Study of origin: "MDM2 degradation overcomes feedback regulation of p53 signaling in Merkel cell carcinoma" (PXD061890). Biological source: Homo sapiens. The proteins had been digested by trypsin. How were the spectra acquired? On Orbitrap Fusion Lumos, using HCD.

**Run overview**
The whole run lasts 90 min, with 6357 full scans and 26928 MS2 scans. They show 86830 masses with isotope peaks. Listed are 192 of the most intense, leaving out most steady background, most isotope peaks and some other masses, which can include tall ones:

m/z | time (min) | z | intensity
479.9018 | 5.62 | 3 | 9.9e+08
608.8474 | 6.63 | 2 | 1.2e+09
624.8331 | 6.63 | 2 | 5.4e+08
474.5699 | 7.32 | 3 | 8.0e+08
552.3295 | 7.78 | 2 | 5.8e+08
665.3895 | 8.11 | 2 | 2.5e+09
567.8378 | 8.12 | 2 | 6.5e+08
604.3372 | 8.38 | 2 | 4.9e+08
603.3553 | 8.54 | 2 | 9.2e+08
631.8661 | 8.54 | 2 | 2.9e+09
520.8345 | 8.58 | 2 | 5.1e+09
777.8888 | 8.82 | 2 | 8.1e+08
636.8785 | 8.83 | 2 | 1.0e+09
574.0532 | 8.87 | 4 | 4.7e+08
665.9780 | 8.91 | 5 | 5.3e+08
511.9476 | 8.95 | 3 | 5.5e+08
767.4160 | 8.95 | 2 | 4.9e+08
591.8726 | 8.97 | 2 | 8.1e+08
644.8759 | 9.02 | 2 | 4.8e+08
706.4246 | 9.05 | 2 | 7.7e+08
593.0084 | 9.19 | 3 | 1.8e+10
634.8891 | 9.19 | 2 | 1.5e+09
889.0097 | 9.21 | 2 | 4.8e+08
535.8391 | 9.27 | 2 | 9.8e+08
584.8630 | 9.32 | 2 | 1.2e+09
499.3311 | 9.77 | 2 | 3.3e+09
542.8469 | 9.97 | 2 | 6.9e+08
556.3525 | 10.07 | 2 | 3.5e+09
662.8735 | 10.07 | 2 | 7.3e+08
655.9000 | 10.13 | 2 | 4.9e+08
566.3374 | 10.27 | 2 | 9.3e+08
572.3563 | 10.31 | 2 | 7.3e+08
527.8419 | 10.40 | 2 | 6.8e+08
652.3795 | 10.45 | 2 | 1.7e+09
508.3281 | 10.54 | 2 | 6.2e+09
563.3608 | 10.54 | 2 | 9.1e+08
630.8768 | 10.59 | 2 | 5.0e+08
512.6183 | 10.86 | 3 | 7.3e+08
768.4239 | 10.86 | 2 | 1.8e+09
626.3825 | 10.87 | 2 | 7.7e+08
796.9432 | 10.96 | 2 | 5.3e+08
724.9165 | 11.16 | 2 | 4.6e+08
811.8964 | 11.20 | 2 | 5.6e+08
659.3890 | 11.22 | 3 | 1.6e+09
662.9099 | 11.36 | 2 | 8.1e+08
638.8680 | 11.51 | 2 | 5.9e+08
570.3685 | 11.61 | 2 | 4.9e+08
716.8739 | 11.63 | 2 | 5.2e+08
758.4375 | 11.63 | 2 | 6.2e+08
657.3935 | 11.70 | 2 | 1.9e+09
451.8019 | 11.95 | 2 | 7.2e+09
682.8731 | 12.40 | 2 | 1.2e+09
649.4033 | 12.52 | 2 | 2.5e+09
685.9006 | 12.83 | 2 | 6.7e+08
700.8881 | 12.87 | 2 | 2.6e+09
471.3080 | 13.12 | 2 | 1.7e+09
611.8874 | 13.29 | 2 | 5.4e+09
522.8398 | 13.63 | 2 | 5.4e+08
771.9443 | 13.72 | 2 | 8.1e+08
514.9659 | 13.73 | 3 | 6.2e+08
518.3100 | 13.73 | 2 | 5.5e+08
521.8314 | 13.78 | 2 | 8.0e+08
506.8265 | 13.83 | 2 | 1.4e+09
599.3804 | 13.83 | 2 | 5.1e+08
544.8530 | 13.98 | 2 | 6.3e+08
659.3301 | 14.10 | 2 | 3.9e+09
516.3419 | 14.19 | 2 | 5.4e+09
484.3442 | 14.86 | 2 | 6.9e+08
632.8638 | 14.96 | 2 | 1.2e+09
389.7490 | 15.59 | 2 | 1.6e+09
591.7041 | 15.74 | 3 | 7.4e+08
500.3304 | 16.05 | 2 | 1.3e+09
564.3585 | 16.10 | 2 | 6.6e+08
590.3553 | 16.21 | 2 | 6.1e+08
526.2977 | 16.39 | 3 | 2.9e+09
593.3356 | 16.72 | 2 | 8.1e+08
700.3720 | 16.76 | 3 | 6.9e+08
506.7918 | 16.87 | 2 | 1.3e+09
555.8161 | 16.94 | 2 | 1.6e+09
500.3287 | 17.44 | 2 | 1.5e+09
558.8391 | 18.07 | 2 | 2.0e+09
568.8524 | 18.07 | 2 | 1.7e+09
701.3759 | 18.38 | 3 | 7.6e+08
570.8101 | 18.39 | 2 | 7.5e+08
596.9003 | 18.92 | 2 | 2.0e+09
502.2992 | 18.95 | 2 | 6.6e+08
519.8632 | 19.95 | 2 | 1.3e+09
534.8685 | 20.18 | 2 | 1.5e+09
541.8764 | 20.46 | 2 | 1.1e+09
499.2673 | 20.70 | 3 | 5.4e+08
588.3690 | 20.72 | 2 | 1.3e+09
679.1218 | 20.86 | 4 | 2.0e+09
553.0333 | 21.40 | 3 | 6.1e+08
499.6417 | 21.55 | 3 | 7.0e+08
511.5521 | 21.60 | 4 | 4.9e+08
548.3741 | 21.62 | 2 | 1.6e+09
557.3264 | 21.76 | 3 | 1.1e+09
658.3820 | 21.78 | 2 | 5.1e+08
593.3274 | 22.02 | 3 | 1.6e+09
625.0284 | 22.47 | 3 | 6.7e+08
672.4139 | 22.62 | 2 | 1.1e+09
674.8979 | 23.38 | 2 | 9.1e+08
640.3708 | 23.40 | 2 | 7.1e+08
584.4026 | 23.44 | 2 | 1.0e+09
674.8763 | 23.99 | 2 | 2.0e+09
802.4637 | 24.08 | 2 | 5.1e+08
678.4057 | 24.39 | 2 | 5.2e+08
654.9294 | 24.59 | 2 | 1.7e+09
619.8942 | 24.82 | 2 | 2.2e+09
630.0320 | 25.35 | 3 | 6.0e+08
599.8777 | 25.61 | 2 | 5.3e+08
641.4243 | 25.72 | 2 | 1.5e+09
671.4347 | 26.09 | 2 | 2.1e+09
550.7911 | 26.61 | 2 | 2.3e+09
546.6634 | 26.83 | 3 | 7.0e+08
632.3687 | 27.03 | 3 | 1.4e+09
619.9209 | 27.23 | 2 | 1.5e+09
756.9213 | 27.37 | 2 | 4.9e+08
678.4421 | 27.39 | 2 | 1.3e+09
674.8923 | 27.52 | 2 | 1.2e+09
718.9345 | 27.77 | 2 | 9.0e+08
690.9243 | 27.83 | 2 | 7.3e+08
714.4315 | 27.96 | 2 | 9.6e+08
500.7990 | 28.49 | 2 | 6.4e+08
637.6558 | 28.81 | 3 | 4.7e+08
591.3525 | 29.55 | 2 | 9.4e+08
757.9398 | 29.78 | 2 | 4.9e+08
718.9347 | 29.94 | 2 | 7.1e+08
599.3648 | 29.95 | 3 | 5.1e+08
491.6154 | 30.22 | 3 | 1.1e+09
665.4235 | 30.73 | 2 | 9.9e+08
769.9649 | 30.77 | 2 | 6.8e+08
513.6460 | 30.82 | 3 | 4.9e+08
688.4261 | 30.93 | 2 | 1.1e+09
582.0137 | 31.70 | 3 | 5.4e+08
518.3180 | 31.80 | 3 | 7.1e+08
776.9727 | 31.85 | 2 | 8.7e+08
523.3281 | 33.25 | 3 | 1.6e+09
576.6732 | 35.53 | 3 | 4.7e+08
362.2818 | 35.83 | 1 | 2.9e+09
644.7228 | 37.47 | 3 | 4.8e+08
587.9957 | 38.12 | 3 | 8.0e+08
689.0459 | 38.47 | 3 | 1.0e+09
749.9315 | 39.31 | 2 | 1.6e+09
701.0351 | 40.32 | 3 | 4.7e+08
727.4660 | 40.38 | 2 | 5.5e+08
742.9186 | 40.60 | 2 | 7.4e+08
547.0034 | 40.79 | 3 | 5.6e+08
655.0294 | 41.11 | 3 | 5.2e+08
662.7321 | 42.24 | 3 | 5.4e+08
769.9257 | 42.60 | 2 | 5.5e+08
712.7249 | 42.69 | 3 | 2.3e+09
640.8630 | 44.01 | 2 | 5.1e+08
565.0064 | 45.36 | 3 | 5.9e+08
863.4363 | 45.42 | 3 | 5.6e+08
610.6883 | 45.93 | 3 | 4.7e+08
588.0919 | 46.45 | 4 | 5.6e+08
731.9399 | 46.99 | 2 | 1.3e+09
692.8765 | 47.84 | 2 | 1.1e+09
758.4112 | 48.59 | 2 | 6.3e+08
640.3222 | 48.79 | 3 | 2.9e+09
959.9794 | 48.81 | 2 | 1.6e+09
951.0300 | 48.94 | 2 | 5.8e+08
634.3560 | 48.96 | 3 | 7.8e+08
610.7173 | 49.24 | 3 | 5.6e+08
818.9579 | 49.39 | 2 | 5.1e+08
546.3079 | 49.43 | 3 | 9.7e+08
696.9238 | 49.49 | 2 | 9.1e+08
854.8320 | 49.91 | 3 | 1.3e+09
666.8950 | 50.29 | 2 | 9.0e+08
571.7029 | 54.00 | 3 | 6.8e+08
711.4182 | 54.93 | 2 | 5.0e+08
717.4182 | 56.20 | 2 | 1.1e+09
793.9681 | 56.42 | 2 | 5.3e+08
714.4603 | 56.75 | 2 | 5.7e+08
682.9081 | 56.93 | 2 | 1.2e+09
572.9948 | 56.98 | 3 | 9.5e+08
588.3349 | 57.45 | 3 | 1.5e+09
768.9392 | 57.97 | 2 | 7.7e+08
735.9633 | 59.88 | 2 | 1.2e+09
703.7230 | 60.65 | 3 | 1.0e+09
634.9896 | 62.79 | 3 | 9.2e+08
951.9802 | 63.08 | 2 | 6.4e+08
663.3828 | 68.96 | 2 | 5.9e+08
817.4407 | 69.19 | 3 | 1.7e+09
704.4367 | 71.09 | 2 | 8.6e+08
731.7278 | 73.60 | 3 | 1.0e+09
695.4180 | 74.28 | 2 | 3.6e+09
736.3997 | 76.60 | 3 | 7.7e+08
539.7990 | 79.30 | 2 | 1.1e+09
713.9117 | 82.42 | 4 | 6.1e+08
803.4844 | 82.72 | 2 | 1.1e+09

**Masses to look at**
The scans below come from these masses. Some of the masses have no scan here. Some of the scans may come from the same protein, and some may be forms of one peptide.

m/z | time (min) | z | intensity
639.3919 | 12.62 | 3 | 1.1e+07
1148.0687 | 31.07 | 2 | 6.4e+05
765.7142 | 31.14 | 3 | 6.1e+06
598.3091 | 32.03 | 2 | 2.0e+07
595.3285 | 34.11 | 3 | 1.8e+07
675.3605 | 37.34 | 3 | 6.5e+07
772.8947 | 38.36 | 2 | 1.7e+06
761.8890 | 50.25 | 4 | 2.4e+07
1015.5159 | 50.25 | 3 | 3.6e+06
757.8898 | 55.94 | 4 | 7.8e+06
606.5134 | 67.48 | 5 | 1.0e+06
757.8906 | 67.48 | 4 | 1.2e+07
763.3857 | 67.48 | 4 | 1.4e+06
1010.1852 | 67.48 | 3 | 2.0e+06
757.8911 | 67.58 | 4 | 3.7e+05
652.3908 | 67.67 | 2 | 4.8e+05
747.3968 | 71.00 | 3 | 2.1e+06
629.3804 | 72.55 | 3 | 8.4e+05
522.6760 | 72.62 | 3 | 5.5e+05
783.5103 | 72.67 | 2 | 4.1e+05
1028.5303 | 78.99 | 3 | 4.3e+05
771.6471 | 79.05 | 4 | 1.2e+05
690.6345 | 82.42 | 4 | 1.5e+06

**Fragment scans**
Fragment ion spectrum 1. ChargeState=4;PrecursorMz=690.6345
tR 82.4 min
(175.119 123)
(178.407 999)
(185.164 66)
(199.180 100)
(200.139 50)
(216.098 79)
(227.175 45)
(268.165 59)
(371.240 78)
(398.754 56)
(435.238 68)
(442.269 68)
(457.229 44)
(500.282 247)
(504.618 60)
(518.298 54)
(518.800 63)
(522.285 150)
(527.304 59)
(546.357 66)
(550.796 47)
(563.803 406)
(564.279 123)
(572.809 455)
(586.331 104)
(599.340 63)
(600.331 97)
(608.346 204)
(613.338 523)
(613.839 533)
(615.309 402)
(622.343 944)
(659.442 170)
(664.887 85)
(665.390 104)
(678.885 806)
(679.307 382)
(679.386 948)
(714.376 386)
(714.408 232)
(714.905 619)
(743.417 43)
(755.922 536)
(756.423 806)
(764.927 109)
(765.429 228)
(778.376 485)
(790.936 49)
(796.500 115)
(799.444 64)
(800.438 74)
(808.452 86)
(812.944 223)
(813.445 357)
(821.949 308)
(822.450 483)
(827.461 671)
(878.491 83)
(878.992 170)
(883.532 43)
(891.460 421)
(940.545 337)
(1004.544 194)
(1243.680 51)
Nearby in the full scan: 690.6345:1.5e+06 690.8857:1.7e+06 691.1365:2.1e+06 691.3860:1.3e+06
Potential peptides:
#1 (+304.21)-QLLHSC(+57.02)TVIATNILLVDEIM(+15.99)R, probability 99%
From: T-complex protein 1 subunit zeta (CCT6A, P40227) (or a close relative)
Annotation:
| m/z | ion |
|---|---|
| 175.119 | y1 |
| 199.180 | int LL-CO |
| 216.098 | int TN |
| 227.175 | int LL |
| 371.240 | y3-CH4SO |
| 398.754 | b4++ |
| 435.238 | y3 |
| 442.269 | b5++ |
| 457.229 | int LVDE |
| 500.282 | y4-CH4SO |
| 522.285 | b6++ |
| 546.357 | b2 |
| 563.803 | b7-H2O++ |
| 564.279 | y4 |
| 572.809 | b7++ |
| 613.338 | b8-H2O++ |
| 613.839 | b8-H2O++ 13C |
| 615.309 | y5-CH4SO |
| 622.343 | b8++ |
| 659.442 | b3 |
| 678.885 | b9++ |
| 679.307 | y5 |
| 679.386 | b9++ 13C |
| 714.376 | y6-CH4SO |
| 714.408 | b10++ |
| 755.922 | b11-H2O++ |
| 756.423 | b11-H2O++ 13C |
| 764.927 | b11++ |
| 778.376 | y6 |
| 796.500 | b4 |
| 808.452 | y14++ |
| 812.944 | b12-H2O++ |
| 813.445 | b12-H2O++ 13C |
| 821.949 | b12++ |
| 822.450 | b12++ 13C |
| 827.461 | y7-CH4SO |
| 878.491 | b13++ |
| 878.992 | b13++ 13C |
| 883.532 | b5 |
| 891.460 | y7 |
| 940.545 | y8-CH4SO |
| 1004.544 | y8 |
| 1243.680 | b8 |

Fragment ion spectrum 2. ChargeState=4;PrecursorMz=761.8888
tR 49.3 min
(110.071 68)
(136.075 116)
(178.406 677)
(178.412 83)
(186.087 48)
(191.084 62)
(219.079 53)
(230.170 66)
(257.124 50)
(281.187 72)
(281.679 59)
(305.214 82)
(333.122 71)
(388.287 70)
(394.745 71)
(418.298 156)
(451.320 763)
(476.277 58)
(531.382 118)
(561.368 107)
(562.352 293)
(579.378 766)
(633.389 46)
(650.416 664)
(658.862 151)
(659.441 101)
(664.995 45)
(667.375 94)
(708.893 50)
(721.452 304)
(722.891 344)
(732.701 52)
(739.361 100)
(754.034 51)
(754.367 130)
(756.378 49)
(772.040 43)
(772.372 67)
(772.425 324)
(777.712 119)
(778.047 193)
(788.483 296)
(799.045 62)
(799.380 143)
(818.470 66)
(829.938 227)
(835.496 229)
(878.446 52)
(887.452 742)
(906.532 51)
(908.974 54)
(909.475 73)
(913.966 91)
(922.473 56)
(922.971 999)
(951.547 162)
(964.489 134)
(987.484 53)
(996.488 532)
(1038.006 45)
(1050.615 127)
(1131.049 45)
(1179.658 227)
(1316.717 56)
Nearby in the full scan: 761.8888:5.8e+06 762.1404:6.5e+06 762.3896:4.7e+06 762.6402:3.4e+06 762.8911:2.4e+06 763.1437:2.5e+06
Potential peptides:
#1 (+304.21)-ILQEYVEHQVDDAM(+15.99)M(+15.99)ANAAQK(+304.21), probability 99%
From: Asparagine synthetase [glutamine-hydrolyzing] (ASNS, P08243)
Annotation:
| m/z | ion |
|---|---|
| 110.071 | imm. H |
| 136.075 | imm. Y |
| 186.087 | int AN |
| 191.084 | int AM(+15.99)-CO |
| 219.079 | int AM(+15.99) |
| 257.124 | int ANA |
| 281.679 | y2-NH3++ |
| 305.214 | cleaved tag |
| 333.122 | int M(+15.99)AN |
| 418.298 | b1 |
| 451.320 | y1 |
| 531.382 | b2 |
| 561.368 | y2-H2O |
| 562.352 | y2-NH3 |
| 579.378 | y2 |
| 633.389 | y3-NH3 |
| 650.416 | y3 |
| 658.862 | b8++ |
| 659.441 | b3 |
| 721.452 | y4 |
| 722.891 | b9++ |
| 772.425 | b10++ |
| 788.483 | b4 |
| 818.470 | y5-NH3 |
| 829.938 | b11++ |
| 835.496 | y5 |
| 878.446 | b12-H2O++ |
| 887.452 | b12++ |
| 906.532 | y6 |
| 913.966 | b13-H2O++ |
| 922.971 | b13++ |
| 951.547 | b5 |
| 987.484 | b14-H2O++ |
| 996.488 | b14++ |
| 1050.615 | b6 |
| 1179.658 | b7 |
| 1316.717 | b8 |

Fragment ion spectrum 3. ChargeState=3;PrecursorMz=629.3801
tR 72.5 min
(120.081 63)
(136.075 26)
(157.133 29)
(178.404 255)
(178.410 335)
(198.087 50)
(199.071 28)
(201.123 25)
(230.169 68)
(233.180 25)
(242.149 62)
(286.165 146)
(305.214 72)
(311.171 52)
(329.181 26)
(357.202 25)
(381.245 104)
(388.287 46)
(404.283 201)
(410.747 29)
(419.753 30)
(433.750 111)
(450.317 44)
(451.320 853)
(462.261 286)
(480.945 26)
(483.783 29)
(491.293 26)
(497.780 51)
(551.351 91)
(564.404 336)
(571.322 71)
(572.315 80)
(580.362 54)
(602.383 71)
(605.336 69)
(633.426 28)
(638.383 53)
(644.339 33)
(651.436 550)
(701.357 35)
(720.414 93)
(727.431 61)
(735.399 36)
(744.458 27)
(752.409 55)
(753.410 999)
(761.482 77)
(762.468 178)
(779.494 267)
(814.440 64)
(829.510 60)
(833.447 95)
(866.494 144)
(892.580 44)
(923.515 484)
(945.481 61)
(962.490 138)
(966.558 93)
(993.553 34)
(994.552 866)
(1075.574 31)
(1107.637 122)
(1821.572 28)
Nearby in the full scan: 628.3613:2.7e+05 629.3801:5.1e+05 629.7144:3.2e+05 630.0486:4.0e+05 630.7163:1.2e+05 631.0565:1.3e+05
Potential peptides:
#1 (+304.21)-VFSDIGAIQSLK(+304.21), probability 99%
From: NAD(+) hydrolase SARM1 (SARM1, Q6SZW1)
Annotation:
| m/z | ion |
|---|---|
| 120.081 | imm. F |
| 201.123 | int SL |
| 242.149 | int IQ |
| 305.214 | cleaved tag |
| 311.171 | int IQS-H2O |
| 329.181 | int IQS |
| 381.245 | y4-H2O++ |
| 404.283 | b1 |
| 451.320 | y1 |
| 551.351 | b2 |
| 564.404 | y2 |
| 633.426 | y3-H2O |
| 638.383 | b3 |
| 651.436 | y3 |
| 735.399 | b4-H2O |
| 753.410 | b4 |
| 761.482 | y4-H2O |
| 762.468 | y4-NH3 |
| 779.494 | y4 |
| 866.494 | b5 |
| 892.580 | y5 |
| 923.515 | b6 |
| 966.558 | a7 |
| 994.552 | b7 |
| 1107.637 | b8 |

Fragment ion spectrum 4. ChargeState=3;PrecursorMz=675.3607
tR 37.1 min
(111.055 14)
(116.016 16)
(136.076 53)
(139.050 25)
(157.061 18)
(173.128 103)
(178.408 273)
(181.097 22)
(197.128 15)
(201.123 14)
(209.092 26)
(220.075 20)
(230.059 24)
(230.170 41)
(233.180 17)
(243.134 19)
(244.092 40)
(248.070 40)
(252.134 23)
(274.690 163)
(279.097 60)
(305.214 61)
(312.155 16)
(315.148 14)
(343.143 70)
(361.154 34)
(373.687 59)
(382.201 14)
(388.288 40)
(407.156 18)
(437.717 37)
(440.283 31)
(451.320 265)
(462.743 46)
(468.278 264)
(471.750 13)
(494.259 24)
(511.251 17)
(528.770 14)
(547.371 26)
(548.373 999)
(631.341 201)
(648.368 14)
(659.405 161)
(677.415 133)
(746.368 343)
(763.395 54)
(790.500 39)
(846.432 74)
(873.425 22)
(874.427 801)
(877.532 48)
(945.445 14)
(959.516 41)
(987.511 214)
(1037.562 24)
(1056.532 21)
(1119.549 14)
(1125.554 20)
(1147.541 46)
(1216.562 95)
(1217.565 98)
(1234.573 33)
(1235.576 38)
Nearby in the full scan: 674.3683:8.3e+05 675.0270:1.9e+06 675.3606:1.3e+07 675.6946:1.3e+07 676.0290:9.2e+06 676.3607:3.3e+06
Potential peptides:
#1 (+304.21)-YYDQIC(+57.02)SIEPK(+304.21), probability 99%
From: Programmed cell death 6-interacting protein (PDCD6IP, Q8WUM4)
Annotation:
| m/z | ion |
|---|---|
| 136.076 | imm. Y |
| 173.128 | int SI-CO |
| 201.123 | int SI |
| 220.075 | int C(+57.02)S-CO |
| 230.059 | int C(+57.02)S-H2O |
| 243.134 | int IE |
| 244.092 | int DQ |
| 248.070 | int C(+57.02)S |
| 274.690 | y2++ |
| 279.097 | int YD |
| 305.214 | cleaved tag |
| 343.143 | int IC(+57.02)S-H2O |
| 361.154 | int IC(+57.02)S |
| 407.156 | int YDQ |
| 440.283 | a1 |
| 451.320 | y1 |
| 468.278 | b1 |
| 548.373 | y2 |
| 631.341 | b2 |
| 659.405 | y3-H2O |
| 677.415 | y3 |
| 746.368 | b3 |
| 790.500 | y4 |
| 846.432 | a4 |
| 874.427 | b4 |
| 877.532 | y5 |
| 959.516 | a5 |
| 987.511 | b5 |
| 1037.562 | y6 |
| 1119.549 | a6 |
| 1147.541 | b6 |
| 1216.562 | b7-H2O |
| 1217.565 | b7-H2O 13C |
| 1234.573 | b7 |
| 1235.576 | b7 13C |

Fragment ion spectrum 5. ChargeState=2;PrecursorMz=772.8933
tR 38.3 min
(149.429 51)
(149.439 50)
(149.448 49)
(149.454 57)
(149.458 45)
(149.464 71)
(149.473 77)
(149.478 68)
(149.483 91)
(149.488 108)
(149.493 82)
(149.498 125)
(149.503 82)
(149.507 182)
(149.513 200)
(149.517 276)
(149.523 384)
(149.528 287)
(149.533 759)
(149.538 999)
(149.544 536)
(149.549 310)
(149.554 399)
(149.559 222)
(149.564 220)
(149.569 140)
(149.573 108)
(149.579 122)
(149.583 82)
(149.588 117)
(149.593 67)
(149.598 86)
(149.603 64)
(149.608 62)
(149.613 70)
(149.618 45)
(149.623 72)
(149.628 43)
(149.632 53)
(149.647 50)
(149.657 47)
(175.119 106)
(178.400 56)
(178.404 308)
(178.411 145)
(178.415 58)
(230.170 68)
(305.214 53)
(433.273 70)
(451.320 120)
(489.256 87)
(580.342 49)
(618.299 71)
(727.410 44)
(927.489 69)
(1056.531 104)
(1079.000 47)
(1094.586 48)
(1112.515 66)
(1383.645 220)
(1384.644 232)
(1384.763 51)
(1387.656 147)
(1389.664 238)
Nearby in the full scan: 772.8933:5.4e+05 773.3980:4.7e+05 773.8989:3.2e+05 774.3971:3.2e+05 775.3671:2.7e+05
Potential peptides:
#1 (+304.21)-QFFAEEWQR, probability 90%
From: Trafficking kinesin-binding protein 2 (TRAK2, O60296)
Annotation:
| m/z | ion |
|---|---|
| 175.119 | y1 |
| 305.214 | cleaved tag |
| 433.273 | b1 |
| 489.256 | y3 |
| 580.342 | b2 |
| 618.299 | y4 |
| 727.410 | b3 |
| 927.489 | b5 |
| 1056.531 | b6 |
| 1112.515 | y8 |

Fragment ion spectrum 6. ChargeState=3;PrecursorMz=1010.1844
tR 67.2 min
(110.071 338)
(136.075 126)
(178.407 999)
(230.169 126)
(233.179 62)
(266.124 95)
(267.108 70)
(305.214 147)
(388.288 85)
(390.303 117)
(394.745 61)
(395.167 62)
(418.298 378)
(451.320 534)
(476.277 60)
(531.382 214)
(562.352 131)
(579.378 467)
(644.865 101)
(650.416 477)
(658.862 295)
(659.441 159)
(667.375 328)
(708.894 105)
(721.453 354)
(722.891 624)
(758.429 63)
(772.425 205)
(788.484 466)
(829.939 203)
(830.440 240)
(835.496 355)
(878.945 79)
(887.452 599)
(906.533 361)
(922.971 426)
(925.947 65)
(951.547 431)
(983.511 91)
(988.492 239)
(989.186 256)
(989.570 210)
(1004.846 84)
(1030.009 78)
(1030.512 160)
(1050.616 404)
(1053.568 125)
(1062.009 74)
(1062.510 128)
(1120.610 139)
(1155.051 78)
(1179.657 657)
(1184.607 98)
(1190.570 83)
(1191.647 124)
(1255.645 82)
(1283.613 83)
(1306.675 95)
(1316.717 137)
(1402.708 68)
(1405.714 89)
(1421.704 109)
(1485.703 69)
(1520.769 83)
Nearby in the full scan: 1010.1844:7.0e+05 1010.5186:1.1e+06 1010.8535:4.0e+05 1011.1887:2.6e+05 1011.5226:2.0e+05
Against scan 2, the neutral mass is about 15.99 Da lighter. Shared peaks include that scan's b12++, b13++, y1, y2, y3, y4, y5 and y6. Moved by the same mass, divided by the ion's charge: that scan's b14++ to 988.492.
Potential peptides:
#1 (+304.21)-ILQEYVEHQVDDAMM(+15.99)ANAAQK(+304.21), probability 99%
From: Asparagine synthetase [glutamine-hydrolyzing] (ASNS, P08243)
Annotation:
| m/z | ion |
|---|---|
| 110.071 | imm. H |
| 136.075 | imm. Y |
| 266.124 | int HQ |
| 267.108 | int EH |
| 305.214 | cleaved tag |
| 390.303 | a1 |
| 395.167 | int EHQ |
| 418.298 | b1 |
| 451.320 | y1 |
| 531.382 | b2 |
| 562.352 | y2-NH3 |
| 579.378 | y2 |
| 650.416 | y3 |
| 658.862 | b8++ |
| 659.441 | b3 |
| 721.453 | y4 |
| 722.891 | b9++ |
| 772.425 | b10++ |
| 788.484 | b4 |
| 829.939 | b11++ |
| 830.440 | b11++ 13C |
| 835.496 | y5 |
| 878.945 | b12-NH3++ |
| 887.452 | b12++ |
| 906.533 | y6 |
| 922.971 | b13++ |
| 951.547 | b5 |
| 988.492 | b14++ |
| 989.570 | y7-CH4SO |
| 1050.616 | b6 |
| 1053.568 | y7 |
| 1062.009 | b15++ |
| 1062.510 | b15++ 13C |
| 1120.610 | y8-CH4SO |
| 1179.657 | b7 |
| 1184.607 | y8 |
| 1191.647 | y9-CH4SO |
| 1255.645 | y9 |
| 1306.675 | y10-CH4SO |
| 1316.717 | b8 |
| 1421.704 | y11-CH4SO |
| 1485.703 | y11 |
| 1520.769 | y12-CH4SO |

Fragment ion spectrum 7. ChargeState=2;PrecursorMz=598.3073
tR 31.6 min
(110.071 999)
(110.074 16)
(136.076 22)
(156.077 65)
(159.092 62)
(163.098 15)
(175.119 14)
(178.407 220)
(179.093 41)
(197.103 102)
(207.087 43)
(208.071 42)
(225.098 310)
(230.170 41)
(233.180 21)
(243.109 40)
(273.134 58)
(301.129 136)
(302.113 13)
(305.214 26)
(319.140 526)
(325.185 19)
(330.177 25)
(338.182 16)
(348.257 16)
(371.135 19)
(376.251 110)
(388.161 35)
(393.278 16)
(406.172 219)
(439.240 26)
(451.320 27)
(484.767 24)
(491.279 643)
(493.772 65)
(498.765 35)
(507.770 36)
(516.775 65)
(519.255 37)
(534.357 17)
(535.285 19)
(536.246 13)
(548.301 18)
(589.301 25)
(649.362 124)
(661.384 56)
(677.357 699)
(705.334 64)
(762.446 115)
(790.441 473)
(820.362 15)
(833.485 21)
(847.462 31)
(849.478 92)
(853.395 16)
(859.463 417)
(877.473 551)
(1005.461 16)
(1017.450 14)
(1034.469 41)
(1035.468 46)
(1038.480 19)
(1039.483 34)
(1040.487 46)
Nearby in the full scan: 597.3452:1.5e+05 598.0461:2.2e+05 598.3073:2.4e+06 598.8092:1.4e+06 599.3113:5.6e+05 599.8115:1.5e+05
Potential peptides:
#1 (+304.21)-ADWLSHY, probability 99%
From: Asparagine synthetase [glutamine-hydrolyzing] (ASNS, P08243)
Annotation:
| m/z | ion |
|---|---|
| 110.071 | imm. H |
| 136.076 | imm. Y |
| 159.092 | imm. W |
| 197.103 | int SH-CO |
| 207.087 | int SH-H2O |
| 225.098 | int SH |
| 301.129 | y2-H2O |
| 302.113 | int DW |
| 305.214 | cleaved tag |
| 319.140 | y2 |
| 338.182 | int LSH |
| 348.257 | a1 |
| 376.251 | b1 |
| 388.161 | y3-H2O |
| 406.172 | y3 |
| 491.279 | b2 |
| 498.765 | b6-H2O++ |
| 507.770 | b6++ |
| 519.255 | y4 |
| 589.301 | precursor-H2O++ |
| 649.362 | a3 |
| 677.357 | b3 |
| 705.334 | y5 |
| 762.446 | a4 |
| 790.441 | b4 |
| 820.362 | y6 |
| 849.478 | a5 |
| 859.463 | b5-H2O |
| 877.473 | b5 |

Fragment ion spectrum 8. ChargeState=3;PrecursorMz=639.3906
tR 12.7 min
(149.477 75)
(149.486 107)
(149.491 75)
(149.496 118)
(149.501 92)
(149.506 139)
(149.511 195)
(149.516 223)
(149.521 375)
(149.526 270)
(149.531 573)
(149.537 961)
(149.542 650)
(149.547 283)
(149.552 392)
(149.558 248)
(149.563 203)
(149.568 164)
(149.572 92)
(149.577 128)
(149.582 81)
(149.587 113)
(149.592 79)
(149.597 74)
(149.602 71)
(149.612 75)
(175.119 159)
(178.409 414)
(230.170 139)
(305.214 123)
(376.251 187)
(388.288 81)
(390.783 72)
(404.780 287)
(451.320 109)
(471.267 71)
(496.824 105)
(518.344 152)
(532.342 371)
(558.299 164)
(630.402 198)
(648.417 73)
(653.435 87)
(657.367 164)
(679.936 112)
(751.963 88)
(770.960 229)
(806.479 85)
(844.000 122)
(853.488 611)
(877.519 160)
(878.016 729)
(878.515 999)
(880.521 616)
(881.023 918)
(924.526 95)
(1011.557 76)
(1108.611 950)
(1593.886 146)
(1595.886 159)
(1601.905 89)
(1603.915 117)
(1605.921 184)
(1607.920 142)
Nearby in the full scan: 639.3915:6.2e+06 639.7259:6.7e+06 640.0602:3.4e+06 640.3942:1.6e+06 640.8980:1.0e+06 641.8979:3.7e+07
Potential peptides:
#1 (+304.21)-AK(+304.21)PSAPVVSGPAAR, probability 99%
From: Tyrosine-protein phosphatase non-receptor type substrate 1 (SIRPA, P78324) (or a close relative)
Annotation:
| m/z | ion |
|---|---|
| 175.119 | y1 |
| 305.214 | cleaved tag |
| 376.251 | b1 |
| 404.780 | b2++ |
| 471.267 | y5 |
| 496.824 | b4++ |
| 532.342 | b5++ |
| 558.299 | y6 |
| 630.402 | b7++ |
| 657.367 | y7 |
| 679.936 | b8++ |
| 751.963 | b10++ |
| 770.960 | y13++ |
| 853.488 | y9 |
| 924.526 | y10 |
| 1011.557 | y11 |
| 1108.611 | y12 |

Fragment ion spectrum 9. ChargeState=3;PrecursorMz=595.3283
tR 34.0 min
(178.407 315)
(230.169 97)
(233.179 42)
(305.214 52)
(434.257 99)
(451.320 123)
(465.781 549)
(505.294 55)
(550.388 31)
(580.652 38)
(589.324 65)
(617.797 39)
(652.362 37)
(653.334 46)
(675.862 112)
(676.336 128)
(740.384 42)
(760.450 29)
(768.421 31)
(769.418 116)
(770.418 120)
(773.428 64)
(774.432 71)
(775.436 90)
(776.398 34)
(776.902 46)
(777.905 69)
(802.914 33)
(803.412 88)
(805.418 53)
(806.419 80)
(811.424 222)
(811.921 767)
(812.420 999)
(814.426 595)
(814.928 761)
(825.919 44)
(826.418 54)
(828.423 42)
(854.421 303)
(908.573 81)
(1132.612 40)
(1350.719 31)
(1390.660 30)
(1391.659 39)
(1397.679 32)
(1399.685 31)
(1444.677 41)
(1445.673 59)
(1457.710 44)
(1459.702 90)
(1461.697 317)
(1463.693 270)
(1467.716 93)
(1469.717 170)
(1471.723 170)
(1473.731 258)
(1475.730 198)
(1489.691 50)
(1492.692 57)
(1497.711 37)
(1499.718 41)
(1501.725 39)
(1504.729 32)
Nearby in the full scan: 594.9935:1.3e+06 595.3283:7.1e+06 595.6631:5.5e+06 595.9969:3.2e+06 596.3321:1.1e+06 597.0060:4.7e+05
Potential peptides: not identified

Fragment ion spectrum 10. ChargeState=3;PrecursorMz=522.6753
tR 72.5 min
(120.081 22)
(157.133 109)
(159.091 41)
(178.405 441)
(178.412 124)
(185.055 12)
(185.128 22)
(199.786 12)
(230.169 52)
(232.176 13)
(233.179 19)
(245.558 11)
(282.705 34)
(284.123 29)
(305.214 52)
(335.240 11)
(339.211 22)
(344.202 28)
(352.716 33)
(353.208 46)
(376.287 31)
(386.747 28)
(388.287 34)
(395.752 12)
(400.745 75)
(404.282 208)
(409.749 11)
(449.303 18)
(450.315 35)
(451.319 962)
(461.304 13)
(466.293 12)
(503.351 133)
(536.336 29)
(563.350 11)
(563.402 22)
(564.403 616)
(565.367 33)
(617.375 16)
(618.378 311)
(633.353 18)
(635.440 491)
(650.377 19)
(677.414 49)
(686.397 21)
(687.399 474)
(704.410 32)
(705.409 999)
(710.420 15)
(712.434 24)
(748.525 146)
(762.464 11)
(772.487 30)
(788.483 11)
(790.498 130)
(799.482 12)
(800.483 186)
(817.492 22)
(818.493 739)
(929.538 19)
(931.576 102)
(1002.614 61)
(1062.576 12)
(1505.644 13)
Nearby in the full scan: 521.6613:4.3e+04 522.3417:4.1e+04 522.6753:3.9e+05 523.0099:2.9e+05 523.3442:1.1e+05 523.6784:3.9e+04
Potential peptides:
#1 (+304.21)-VVDSILAIK(+304.21), probability 99%
From: T-complex protein 1 subunit zeta (CCT6A, P40227)
Annotation:
| m/z | ion |
|---|---|
| 157.133 | int LA-CO |
| 185.128 | int LA |
| 282.705 | y2++ |
| 305.214 | cleaved tag |
| 376.287 | a1 |
| 404.282 | b1 |
| 451.319 | y1 |
| 503.351 | b2 |
| 564.403 | y2 |
| 618.378 | b3 |
| 635.440 | y3 |
| 677.414 | a4 |
| 687.399 | b4-H2O |
| 705.409 | b4 |
| 748.525 | y4 |
| 790.498 | a5 |
| 800.483 | b5-H2O |
| 818.493 | b5 |
| 931.576 | b6 |
| 1002.614 | b7 |

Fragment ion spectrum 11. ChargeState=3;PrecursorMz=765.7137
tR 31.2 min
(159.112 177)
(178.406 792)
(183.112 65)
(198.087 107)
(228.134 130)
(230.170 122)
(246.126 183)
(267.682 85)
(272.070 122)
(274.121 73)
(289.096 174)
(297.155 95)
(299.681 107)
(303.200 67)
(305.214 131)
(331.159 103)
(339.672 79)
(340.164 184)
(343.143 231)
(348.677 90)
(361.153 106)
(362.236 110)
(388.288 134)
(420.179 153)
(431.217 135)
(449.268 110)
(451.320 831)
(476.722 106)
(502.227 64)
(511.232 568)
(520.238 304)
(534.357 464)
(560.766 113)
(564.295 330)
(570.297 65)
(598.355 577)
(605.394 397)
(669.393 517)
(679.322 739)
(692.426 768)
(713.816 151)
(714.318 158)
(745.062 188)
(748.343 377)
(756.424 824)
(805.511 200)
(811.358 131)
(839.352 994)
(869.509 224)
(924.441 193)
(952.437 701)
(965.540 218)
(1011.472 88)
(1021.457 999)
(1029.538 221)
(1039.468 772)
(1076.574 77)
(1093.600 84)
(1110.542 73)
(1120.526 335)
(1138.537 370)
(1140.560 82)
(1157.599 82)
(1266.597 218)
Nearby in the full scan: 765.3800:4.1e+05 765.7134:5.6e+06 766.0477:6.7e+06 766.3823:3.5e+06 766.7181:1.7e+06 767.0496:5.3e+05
Potential peptides:
#1 (+304.21)-GSDDC(+57.02)LSVQC(+57.02)LSAM(+15.99)K(+304.21), probability 99%
From: Asparagine synthetase [glutamine-hydrolyzing] (ASNS, P08243)
Annotation:
| m/z | ion |
|---|---|
| 228.134 | int VQ |
| 246.126 | int C(+57.02)L-CO |
| 267.682 | y2-CH4SO++ |
| 274.121 | int C(+57.02)L |
| 289.096 | int QC(+57.02) |
| 299.681 | y2++ |
| 305.214 | cleaved tag |
| 343.143 | int C(+57.02)LS-H2O |
| 361.153 | int C(+57.02)LS |
| 362.236 | b1 |
| 449.268 | b2 |
| 451.320 | y1 |
| 534.357 | y2-CH4SO |
| 564.295 | b3 |
| 570.297 | y7-H2O++ |
| 598.355 | y2 |
| 605.394 | y3-CH4SO |
| 669.393 | y3 |
| 679.322 | b4 |
| 692.426 | y4-CH4SO |
| 756.424 | y4 |
| 805.511 | y5-CH4SO |
| 811.358 | a5 |
| 839.352 | b5 |
| 869.509 | y5 |
| 924.441 | a6 |
| 952.437 | b6 |
| 965.540 | y6-CH4SO |
| 1011.472 | a7 |
| 1021.457 | b7-H2O |
| 1029.538 | y6 |
| 1039.468 | b7 |
| 1093.600 | y7-CH4SO |
| 1110.542 | a8 |
| 1120.526 | b8-H2O |
| 1138.537 | b8 |
| 1157.599 | y7 |
| 1266.597 | b9 |

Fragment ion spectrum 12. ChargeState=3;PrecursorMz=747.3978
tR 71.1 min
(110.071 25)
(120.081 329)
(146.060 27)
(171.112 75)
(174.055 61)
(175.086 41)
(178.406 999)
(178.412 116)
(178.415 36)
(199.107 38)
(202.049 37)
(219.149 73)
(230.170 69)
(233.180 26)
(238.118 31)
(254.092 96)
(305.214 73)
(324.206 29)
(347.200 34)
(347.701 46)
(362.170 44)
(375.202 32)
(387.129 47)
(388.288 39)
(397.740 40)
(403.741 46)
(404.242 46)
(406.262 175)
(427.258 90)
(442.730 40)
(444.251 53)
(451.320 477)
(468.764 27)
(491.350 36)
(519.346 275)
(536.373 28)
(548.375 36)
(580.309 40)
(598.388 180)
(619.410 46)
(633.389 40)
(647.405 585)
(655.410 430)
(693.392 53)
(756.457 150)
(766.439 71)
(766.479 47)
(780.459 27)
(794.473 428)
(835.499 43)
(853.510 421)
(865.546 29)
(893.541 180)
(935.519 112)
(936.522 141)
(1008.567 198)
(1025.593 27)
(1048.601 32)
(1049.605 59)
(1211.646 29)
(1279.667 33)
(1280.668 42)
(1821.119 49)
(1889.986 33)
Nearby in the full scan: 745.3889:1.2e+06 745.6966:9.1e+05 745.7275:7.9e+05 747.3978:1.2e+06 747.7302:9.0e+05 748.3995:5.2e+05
Potential peptides: unassigned

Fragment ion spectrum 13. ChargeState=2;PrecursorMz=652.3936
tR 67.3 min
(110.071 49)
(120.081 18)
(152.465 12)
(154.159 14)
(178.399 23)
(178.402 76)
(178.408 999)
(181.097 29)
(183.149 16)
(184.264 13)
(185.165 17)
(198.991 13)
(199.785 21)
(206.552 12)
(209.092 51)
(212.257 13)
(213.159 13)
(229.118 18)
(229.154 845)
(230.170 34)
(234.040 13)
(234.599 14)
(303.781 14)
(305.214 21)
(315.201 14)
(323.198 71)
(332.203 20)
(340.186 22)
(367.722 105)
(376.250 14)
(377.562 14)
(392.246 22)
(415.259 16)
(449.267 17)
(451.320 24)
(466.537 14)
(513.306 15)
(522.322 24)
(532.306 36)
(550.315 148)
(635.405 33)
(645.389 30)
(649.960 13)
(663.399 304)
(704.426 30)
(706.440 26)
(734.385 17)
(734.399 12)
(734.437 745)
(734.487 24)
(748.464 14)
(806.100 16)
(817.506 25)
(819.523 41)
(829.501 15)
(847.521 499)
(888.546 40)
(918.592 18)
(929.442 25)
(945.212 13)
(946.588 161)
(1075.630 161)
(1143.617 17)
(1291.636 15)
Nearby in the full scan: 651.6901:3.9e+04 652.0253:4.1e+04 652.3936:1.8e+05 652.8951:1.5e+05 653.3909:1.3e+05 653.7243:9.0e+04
Potential peptides:
#1 (+304.21)-SGTLALVEPL, probability 99%
From: NAD(+) hydrolase SARM1 (SARM1, Q6SZW1)
Annotation:
| m/z | ion |
|---|---|
| 185.165 | int LV-CO |
| 213.159 | int LV |
| 229.118 | int VE |
| 229.154 | y2 |
| 305.214 | cleaved tag |
| 340.186 | y3-H2O |
| 392.246 | b1 |
| 449.267 | b2 |
| 522.322 | a3 |
| 532.306 | b3-H2O |
| 550.315 | b3 |
| 635.405 | a4 |
| 645.389 | b4-H2O |
| 663.399 | b4 |
| 706.440 | a5 |
| 734.437 | b5 |
| 819.523 | a6 |
| 847.521 | b6 |
| 918.592 | a7 |
| 946.588 | b7 |
| 1075.630 | b8 |

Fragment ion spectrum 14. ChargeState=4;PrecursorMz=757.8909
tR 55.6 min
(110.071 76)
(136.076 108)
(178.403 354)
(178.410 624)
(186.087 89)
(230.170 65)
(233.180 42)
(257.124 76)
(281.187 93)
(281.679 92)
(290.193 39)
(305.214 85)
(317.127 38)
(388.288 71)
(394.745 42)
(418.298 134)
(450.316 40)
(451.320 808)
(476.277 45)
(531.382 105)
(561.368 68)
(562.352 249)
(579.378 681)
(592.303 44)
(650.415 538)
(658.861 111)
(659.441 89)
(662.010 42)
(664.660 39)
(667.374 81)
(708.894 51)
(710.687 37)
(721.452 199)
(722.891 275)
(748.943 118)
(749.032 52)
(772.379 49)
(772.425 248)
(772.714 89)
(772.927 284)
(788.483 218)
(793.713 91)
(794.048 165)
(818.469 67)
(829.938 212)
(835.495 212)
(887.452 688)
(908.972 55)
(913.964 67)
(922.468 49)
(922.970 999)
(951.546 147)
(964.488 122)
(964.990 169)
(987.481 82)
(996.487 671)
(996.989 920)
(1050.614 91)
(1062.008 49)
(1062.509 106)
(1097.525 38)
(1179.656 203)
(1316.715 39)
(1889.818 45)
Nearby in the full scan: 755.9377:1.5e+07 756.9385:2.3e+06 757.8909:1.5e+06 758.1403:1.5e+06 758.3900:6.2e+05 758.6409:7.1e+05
Same neutral mass as scan 6, at another charge, but 12 min earlier. A modification may sit on another residue here, which would move the fragments between the two sites. The peaks in common include scan 6's b12++, b13++, b15++, y1, y2, y3, y4 and y5.
Potential peptides:
#1 (+304.21)-ILQEYVEHQVDDAM(+15.99)MANAAQK(+304.21), probability 90%
#2 (+304.21)-ILQEYVEHQVDDAMM(+15.99)ANAAQK(+304.21), probability 5%
From: Asparagine synthetase [glutamine-hydrolyzing] (ASNS, P08243)
Annotation for the first candidate:
| m/z | ion |
|---|---|
| 110.071 | imm. H |
| 136.076 | imm. Y |
| 186.087 | int AN |
| 257.124 | int ANA |
| 281.679 | y2-NH3++ |
| 290.193 | y2++ |
| 305.214 | cleaved tag |
| 317.127 | int MAN |
| 418.298 | b1 |
| 451.320 | y1 |
| 531.382 | b2 |
| 561.368 | y2-H2O |
| 562.352 | y2-NH3 |
| 579.378 | y2 |
| 650.415 | y3 |
| 658.861 | b8++ |
| 659.441 | b3 |
| 721.452 | y4 |
| 722.891 | b9++ |
| 772.425 | b10++ |
| 772.927 | b10++ 13C |
| 788.483 | b4 |
| 818.469 | y5-NH3 |
| 829.938 | b11++ |
| 835.495 | y5 |
| 887.452 | b12++ |
| 913.964 | b13-H2O++ |
| 922.970 | b13++ |
| 951.546 | b5 |
| 987.481 | b14-H2O++ |
| 996.487 | b14++ |
| 996.989 | b14++ 13C |
| 1050.614 | b6 |
| 1062.008 | b15++ |
| 1062.509 | b15++ 13C |
| 1097.525 | b16++ |
| 1179.656 | b7 |
| 1316.715 | b8 |

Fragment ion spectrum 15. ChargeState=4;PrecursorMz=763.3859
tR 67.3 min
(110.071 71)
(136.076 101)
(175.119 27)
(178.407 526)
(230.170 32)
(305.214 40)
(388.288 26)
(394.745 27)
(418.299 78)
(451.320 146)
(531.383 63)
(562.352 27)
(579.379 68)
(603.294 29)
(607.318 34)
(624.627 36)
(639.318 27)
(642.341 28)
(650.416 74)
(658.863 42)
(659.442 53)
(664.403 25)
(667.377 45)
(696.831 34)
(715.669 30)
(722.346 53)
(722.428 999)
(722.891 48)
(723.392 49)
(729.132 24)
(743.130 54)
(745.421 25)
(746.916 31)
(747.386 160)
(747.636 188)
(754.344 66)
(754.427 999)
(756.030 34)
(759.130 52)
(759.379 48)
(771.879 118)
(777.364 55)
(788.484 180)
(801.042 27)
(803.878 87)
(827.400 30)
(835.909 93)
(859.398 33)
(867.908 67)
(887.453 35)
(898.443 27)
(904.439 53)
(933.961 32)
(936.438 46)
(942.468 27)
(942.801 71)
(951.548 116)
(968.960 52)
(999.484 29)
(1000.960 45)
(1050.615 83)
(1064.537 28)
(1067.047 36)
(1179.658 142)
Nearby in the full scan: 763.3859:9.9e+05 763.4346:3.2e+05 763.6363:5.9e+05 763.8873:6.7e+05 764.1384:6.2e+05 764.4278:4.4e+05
Relative to scan 2, the neutral mass is about 5.99 Da heavier. Recurring here: that scan's b5, b6, b7, b8++, b9++, y1, y2 and y3. Moved by the same mass, divided by the ion's charge: scan 2's b14++ to 999.484.
Potential peptides:
#1 (+304.21)-ILQEYVEHQVDDAMM(+15.99)ANAAQK(+304.21) with a sodium ion in place of a proton (+21.982 Da) (unlocalised), probability 75%
#2 (+304.21)-ILQEYVEHQVDDAM(+15.99)MANAAQK(+304.21) and a sodium ion in place of a proton (+21.982 Da), position not fixed by the fragments, probability 10%
From: Asparagine synthetase [glutamine-hydrolyzing] (ASNS, P08243)
Annotation for the first candidate:
| m/z | ion |
|---|---|
| 110.071 | imm. H |
| 136.076 | imm. Y |
| 305.214 | cleaved tag |
| 418.299 | b1 |
| 451.320 | y1 |
| 531.383 | b2 |
| 562.352 | y2-NH3 |
| 579.379 | y2 |
| 624.627 | y14+++ |
| 650.416 | y3 |
| 658.863 | b8++ |
| 659.442 | b3 |
| 696.831 | y10++ |
| 722.346 | y11-CH4SO++ |
| 722.891 | b9++ |
| 723.392 | b9++ 13C |
| 747.386 | precursor-CH4SO++++ |
| 747.636 | precursor-CH4SO++++ 13C |
| 754.344 | y11++ |
| 759.130 | precursor-NH3++++ |
| 759.379 | precursor-NH3++++ 13C |
| 771.879 | y12-CH4SO++ |
| 788.484 | b4 |
| 803.878 | y12++ |
| 835.909 | y13-CH4SO++ |
| 859.398 | y13-NH3++ |
| 867.908 | y13++ |
| 898.443 | b12++ |
| 904.439 | y14-CH4SO++ |
| 933.961 | b13++ |
| 936.438 | y14++ |
| 951.548 | b5 |
| 968.960 | y15-CH4SO++ |
| 999.484 | b14++ |
| 1000.960 | y15++ |
| 1050.615 | b6 |
| 1179.658 | b7 |

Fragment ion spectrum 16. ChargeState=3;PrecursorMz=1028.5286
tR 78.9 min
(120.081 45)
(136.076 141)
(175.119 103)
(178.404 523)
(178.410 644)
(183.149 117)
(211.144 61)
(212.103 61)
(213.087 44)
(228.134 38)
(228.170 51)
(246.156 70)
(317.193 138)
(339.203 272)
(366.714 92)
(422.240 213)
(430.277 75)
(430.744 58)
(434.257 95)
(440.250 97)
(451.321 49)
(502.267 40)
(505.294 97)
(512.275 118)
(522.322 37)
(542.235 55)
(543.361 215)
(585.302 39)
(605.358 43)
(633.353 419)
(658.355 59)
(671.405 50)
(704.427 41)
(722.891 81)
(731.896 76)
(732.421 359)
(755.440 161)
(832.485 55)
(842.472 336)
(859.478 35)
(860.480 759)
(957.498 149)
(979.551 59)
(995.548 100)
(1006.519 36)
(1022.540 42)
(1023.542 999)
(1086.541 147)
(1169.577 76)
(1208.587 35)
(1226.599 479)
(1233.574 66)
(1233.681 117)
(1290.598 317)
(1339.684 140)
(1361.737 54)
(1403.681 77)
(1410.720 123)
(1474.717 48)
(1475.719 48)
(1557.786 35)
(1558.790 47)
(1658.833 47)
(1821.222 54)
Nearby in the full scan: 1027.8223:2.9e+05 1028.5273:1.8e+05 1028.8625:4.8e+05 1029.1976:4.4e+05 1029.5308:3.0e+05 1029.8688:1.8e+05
Potential peptides:
#1 (+304.21)-EAQVQYPLQTFAIGM(+15.99)EDSPDLLAAR, probability 99%
From: Asparagine synthetase [glutamine-hydrolyzing] (ASNS, P08243)
Annotation:
| m/z | ion |
|---|---|
| 120.081 | imm. F |
| 136.076 | imm. Y |
| 175.119 | y1 |
| 183.149 | int PL-CO |
| 211.144 | int PL |
| 213.087 | int PD |
| 228.134 | int QV |
| 246.156 | y2 |
| 317.193 | y3 |
| 339.203 | int PLQ |
| 430.277 | y4 |
| 434.257 | b1 |
| 440.250 | int PLQT |
| 502.267 | int QYPL |
| 505.294 | b2 |
| 543.361 | y5 |
| 605.358 | a3 |
| 633.353 | b3 |
| 658.355 | int PLQTFA |
| 704.427 | a4 |
| 732.421 | b4 |
| 755.440 | y7 |
| 832.485 | a5 |
| 842.472 | y8 |
| 860.480 | b5 |
| 957.498 | y9 |
| 995.548 | a6 |
| 1006.519 | b6-NH3 |
| 1023.542 | b6 |
| 1086.541 | y10 |
| 1169.577 | y11-CH4SO |
| 1226.599 | y12-CH4SO |
| 1233.574 | y11 |
| 1233.681 | b8 |
| 1290.598 | y12 |
| 1339.684 | y13-CH4SO |
| 1361.737 | b9 |
| 1403.681 | y13 |
| 1410.720 | y14-CH4SO |
| 1474.717 | y14 |
| 1475.719 | y14 13C |
| 1557.786 | y15-CH4SO |
| 1558.790 | y15-CH4SO 13C |
| 1658.833 | y16-CH4SO |

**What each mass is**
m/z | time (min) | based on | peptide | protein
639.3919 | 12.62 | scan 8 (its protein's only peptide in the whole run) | (+304.21)-AK(+304.21)PSAPVVSGPAAR | SIRPA (or a close relative) (rests on one peptide)
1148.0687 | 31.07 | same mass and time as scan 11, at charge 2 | (+304.21)-GSDDC(+57.02)LSVQC(+57.02)LSAM(+15.99)K(+304.21) | ASNS
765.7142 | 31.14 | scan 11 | (+304.21)-GSDDC(+57.02)LSVQC(+57.02)LSAM(+15.99)K(+304.21) | ASNS
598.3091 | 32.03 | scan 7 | (+304.21)-ADWLSHY | ASNS
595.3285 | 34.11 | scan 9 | unknown | -
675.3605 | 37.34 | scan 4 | (+304.21)-YYDQIC(+57.02)SIEPK(+304.21) | PDCD6IP
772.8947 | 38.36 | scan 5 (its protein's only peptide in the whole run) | (+304.21)-QFFAEEWQR | TRAK2 (rests on one peptide)
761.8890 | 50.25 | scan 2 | (+304.21)-ILQEYVEHQVDDAM(+15.99)M(+15.99)ANAAQK(+304.21) | ASNS
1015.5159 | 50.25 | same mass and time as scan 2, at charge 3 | (+304.21)-ILQEYVEHQVDDAM(+15.99)M(+15.99)ANAAQK(+304.21) | ASNS
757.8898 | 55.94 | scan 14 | (+304.21)-ILQEYVEHQVDDAM(+15.99)MANAAQK(+304.21) (site uncertain) | ASNS
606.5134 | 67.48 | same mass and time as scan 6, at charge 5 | (+304.21)-ILQEYVEHQVDDAMM(+15.99)ANAAQK(+304.21) | ASNS
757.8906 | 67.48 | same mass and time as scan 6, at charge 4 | (+304.21)-ILQEYVEHQVDDAMM(+15.99)ANAAQK(+304.21) | ASNS
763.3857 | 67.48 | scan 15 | (+304.21)-ILQEYVEHQVDDAMM(+15.99)ANAAQK(+304.21) + a sodium ion in place of a proton (+21.982 Da) (site open) (site uncertain) | ASNS
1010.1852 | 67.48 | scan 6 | (+304.21)-ILQEYVEHQVDDAMM(+15.99)ANAAQK(+304.21) | ASNS
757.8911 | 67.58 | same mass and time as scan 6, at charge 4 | (+304.21)-ILQEYVEHQVDDAMM(+15.99)ANAAQK(+304.21) | ASNS
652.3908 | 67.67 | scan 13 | (+304.21)-SGTLALVEPL | SARM1
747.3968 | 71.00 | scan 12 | unknown | -
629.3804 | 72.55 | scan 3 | (+304.21)-VFSDIGAIQSLK(+304.21) | SARM1
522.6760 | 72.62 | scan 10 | (+304.21)-VVDSILAIK(+304.21) | CCT6A
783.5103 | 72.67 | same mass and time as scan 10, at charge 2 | (+304.21)-VVDSILAIK(+304.21) | CCT6A
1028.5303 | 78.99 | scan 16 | (+304.21)-EAQVQYPLQTFAIGM(+15.99)EDSPDLLAAR | ASNS
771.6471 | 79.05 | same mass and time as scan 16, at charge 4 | (+304.21)-EAQVQYPLQTFAIGM(+15.99)EDSPDLLAAR | ASNS
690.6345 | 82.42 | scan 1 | (+304.21)-QLLHSC(+57.02)TVIATNILLVDEIM(+15.99)R | CCT6A (or a close relative)

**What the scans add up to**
- Scans 1 and 10: 2 peptides of T-complex protein 1 subunit zeta (CCT6A, P40227). These scans cover residues 172-180 and 503-523 of its 531 residues. 1 of the peptides could also come from a close relative.
- Scans 2, 6, 7, 11, 14, 15 and 16: 4 peptides of Asparagine synthetase [glutamine-hydrolyzing] (ASNS, P08243). These scans cover residues 9-23, 276-300, 484-504 and 530-536 of its 561 residues.
- Scans 3 and 13: 2 peptides of NAD(+) hydrolase SARM1 (SARM1, Q6SZW1). These scans cover residues 290-299 and 364-375 of its 724 residues.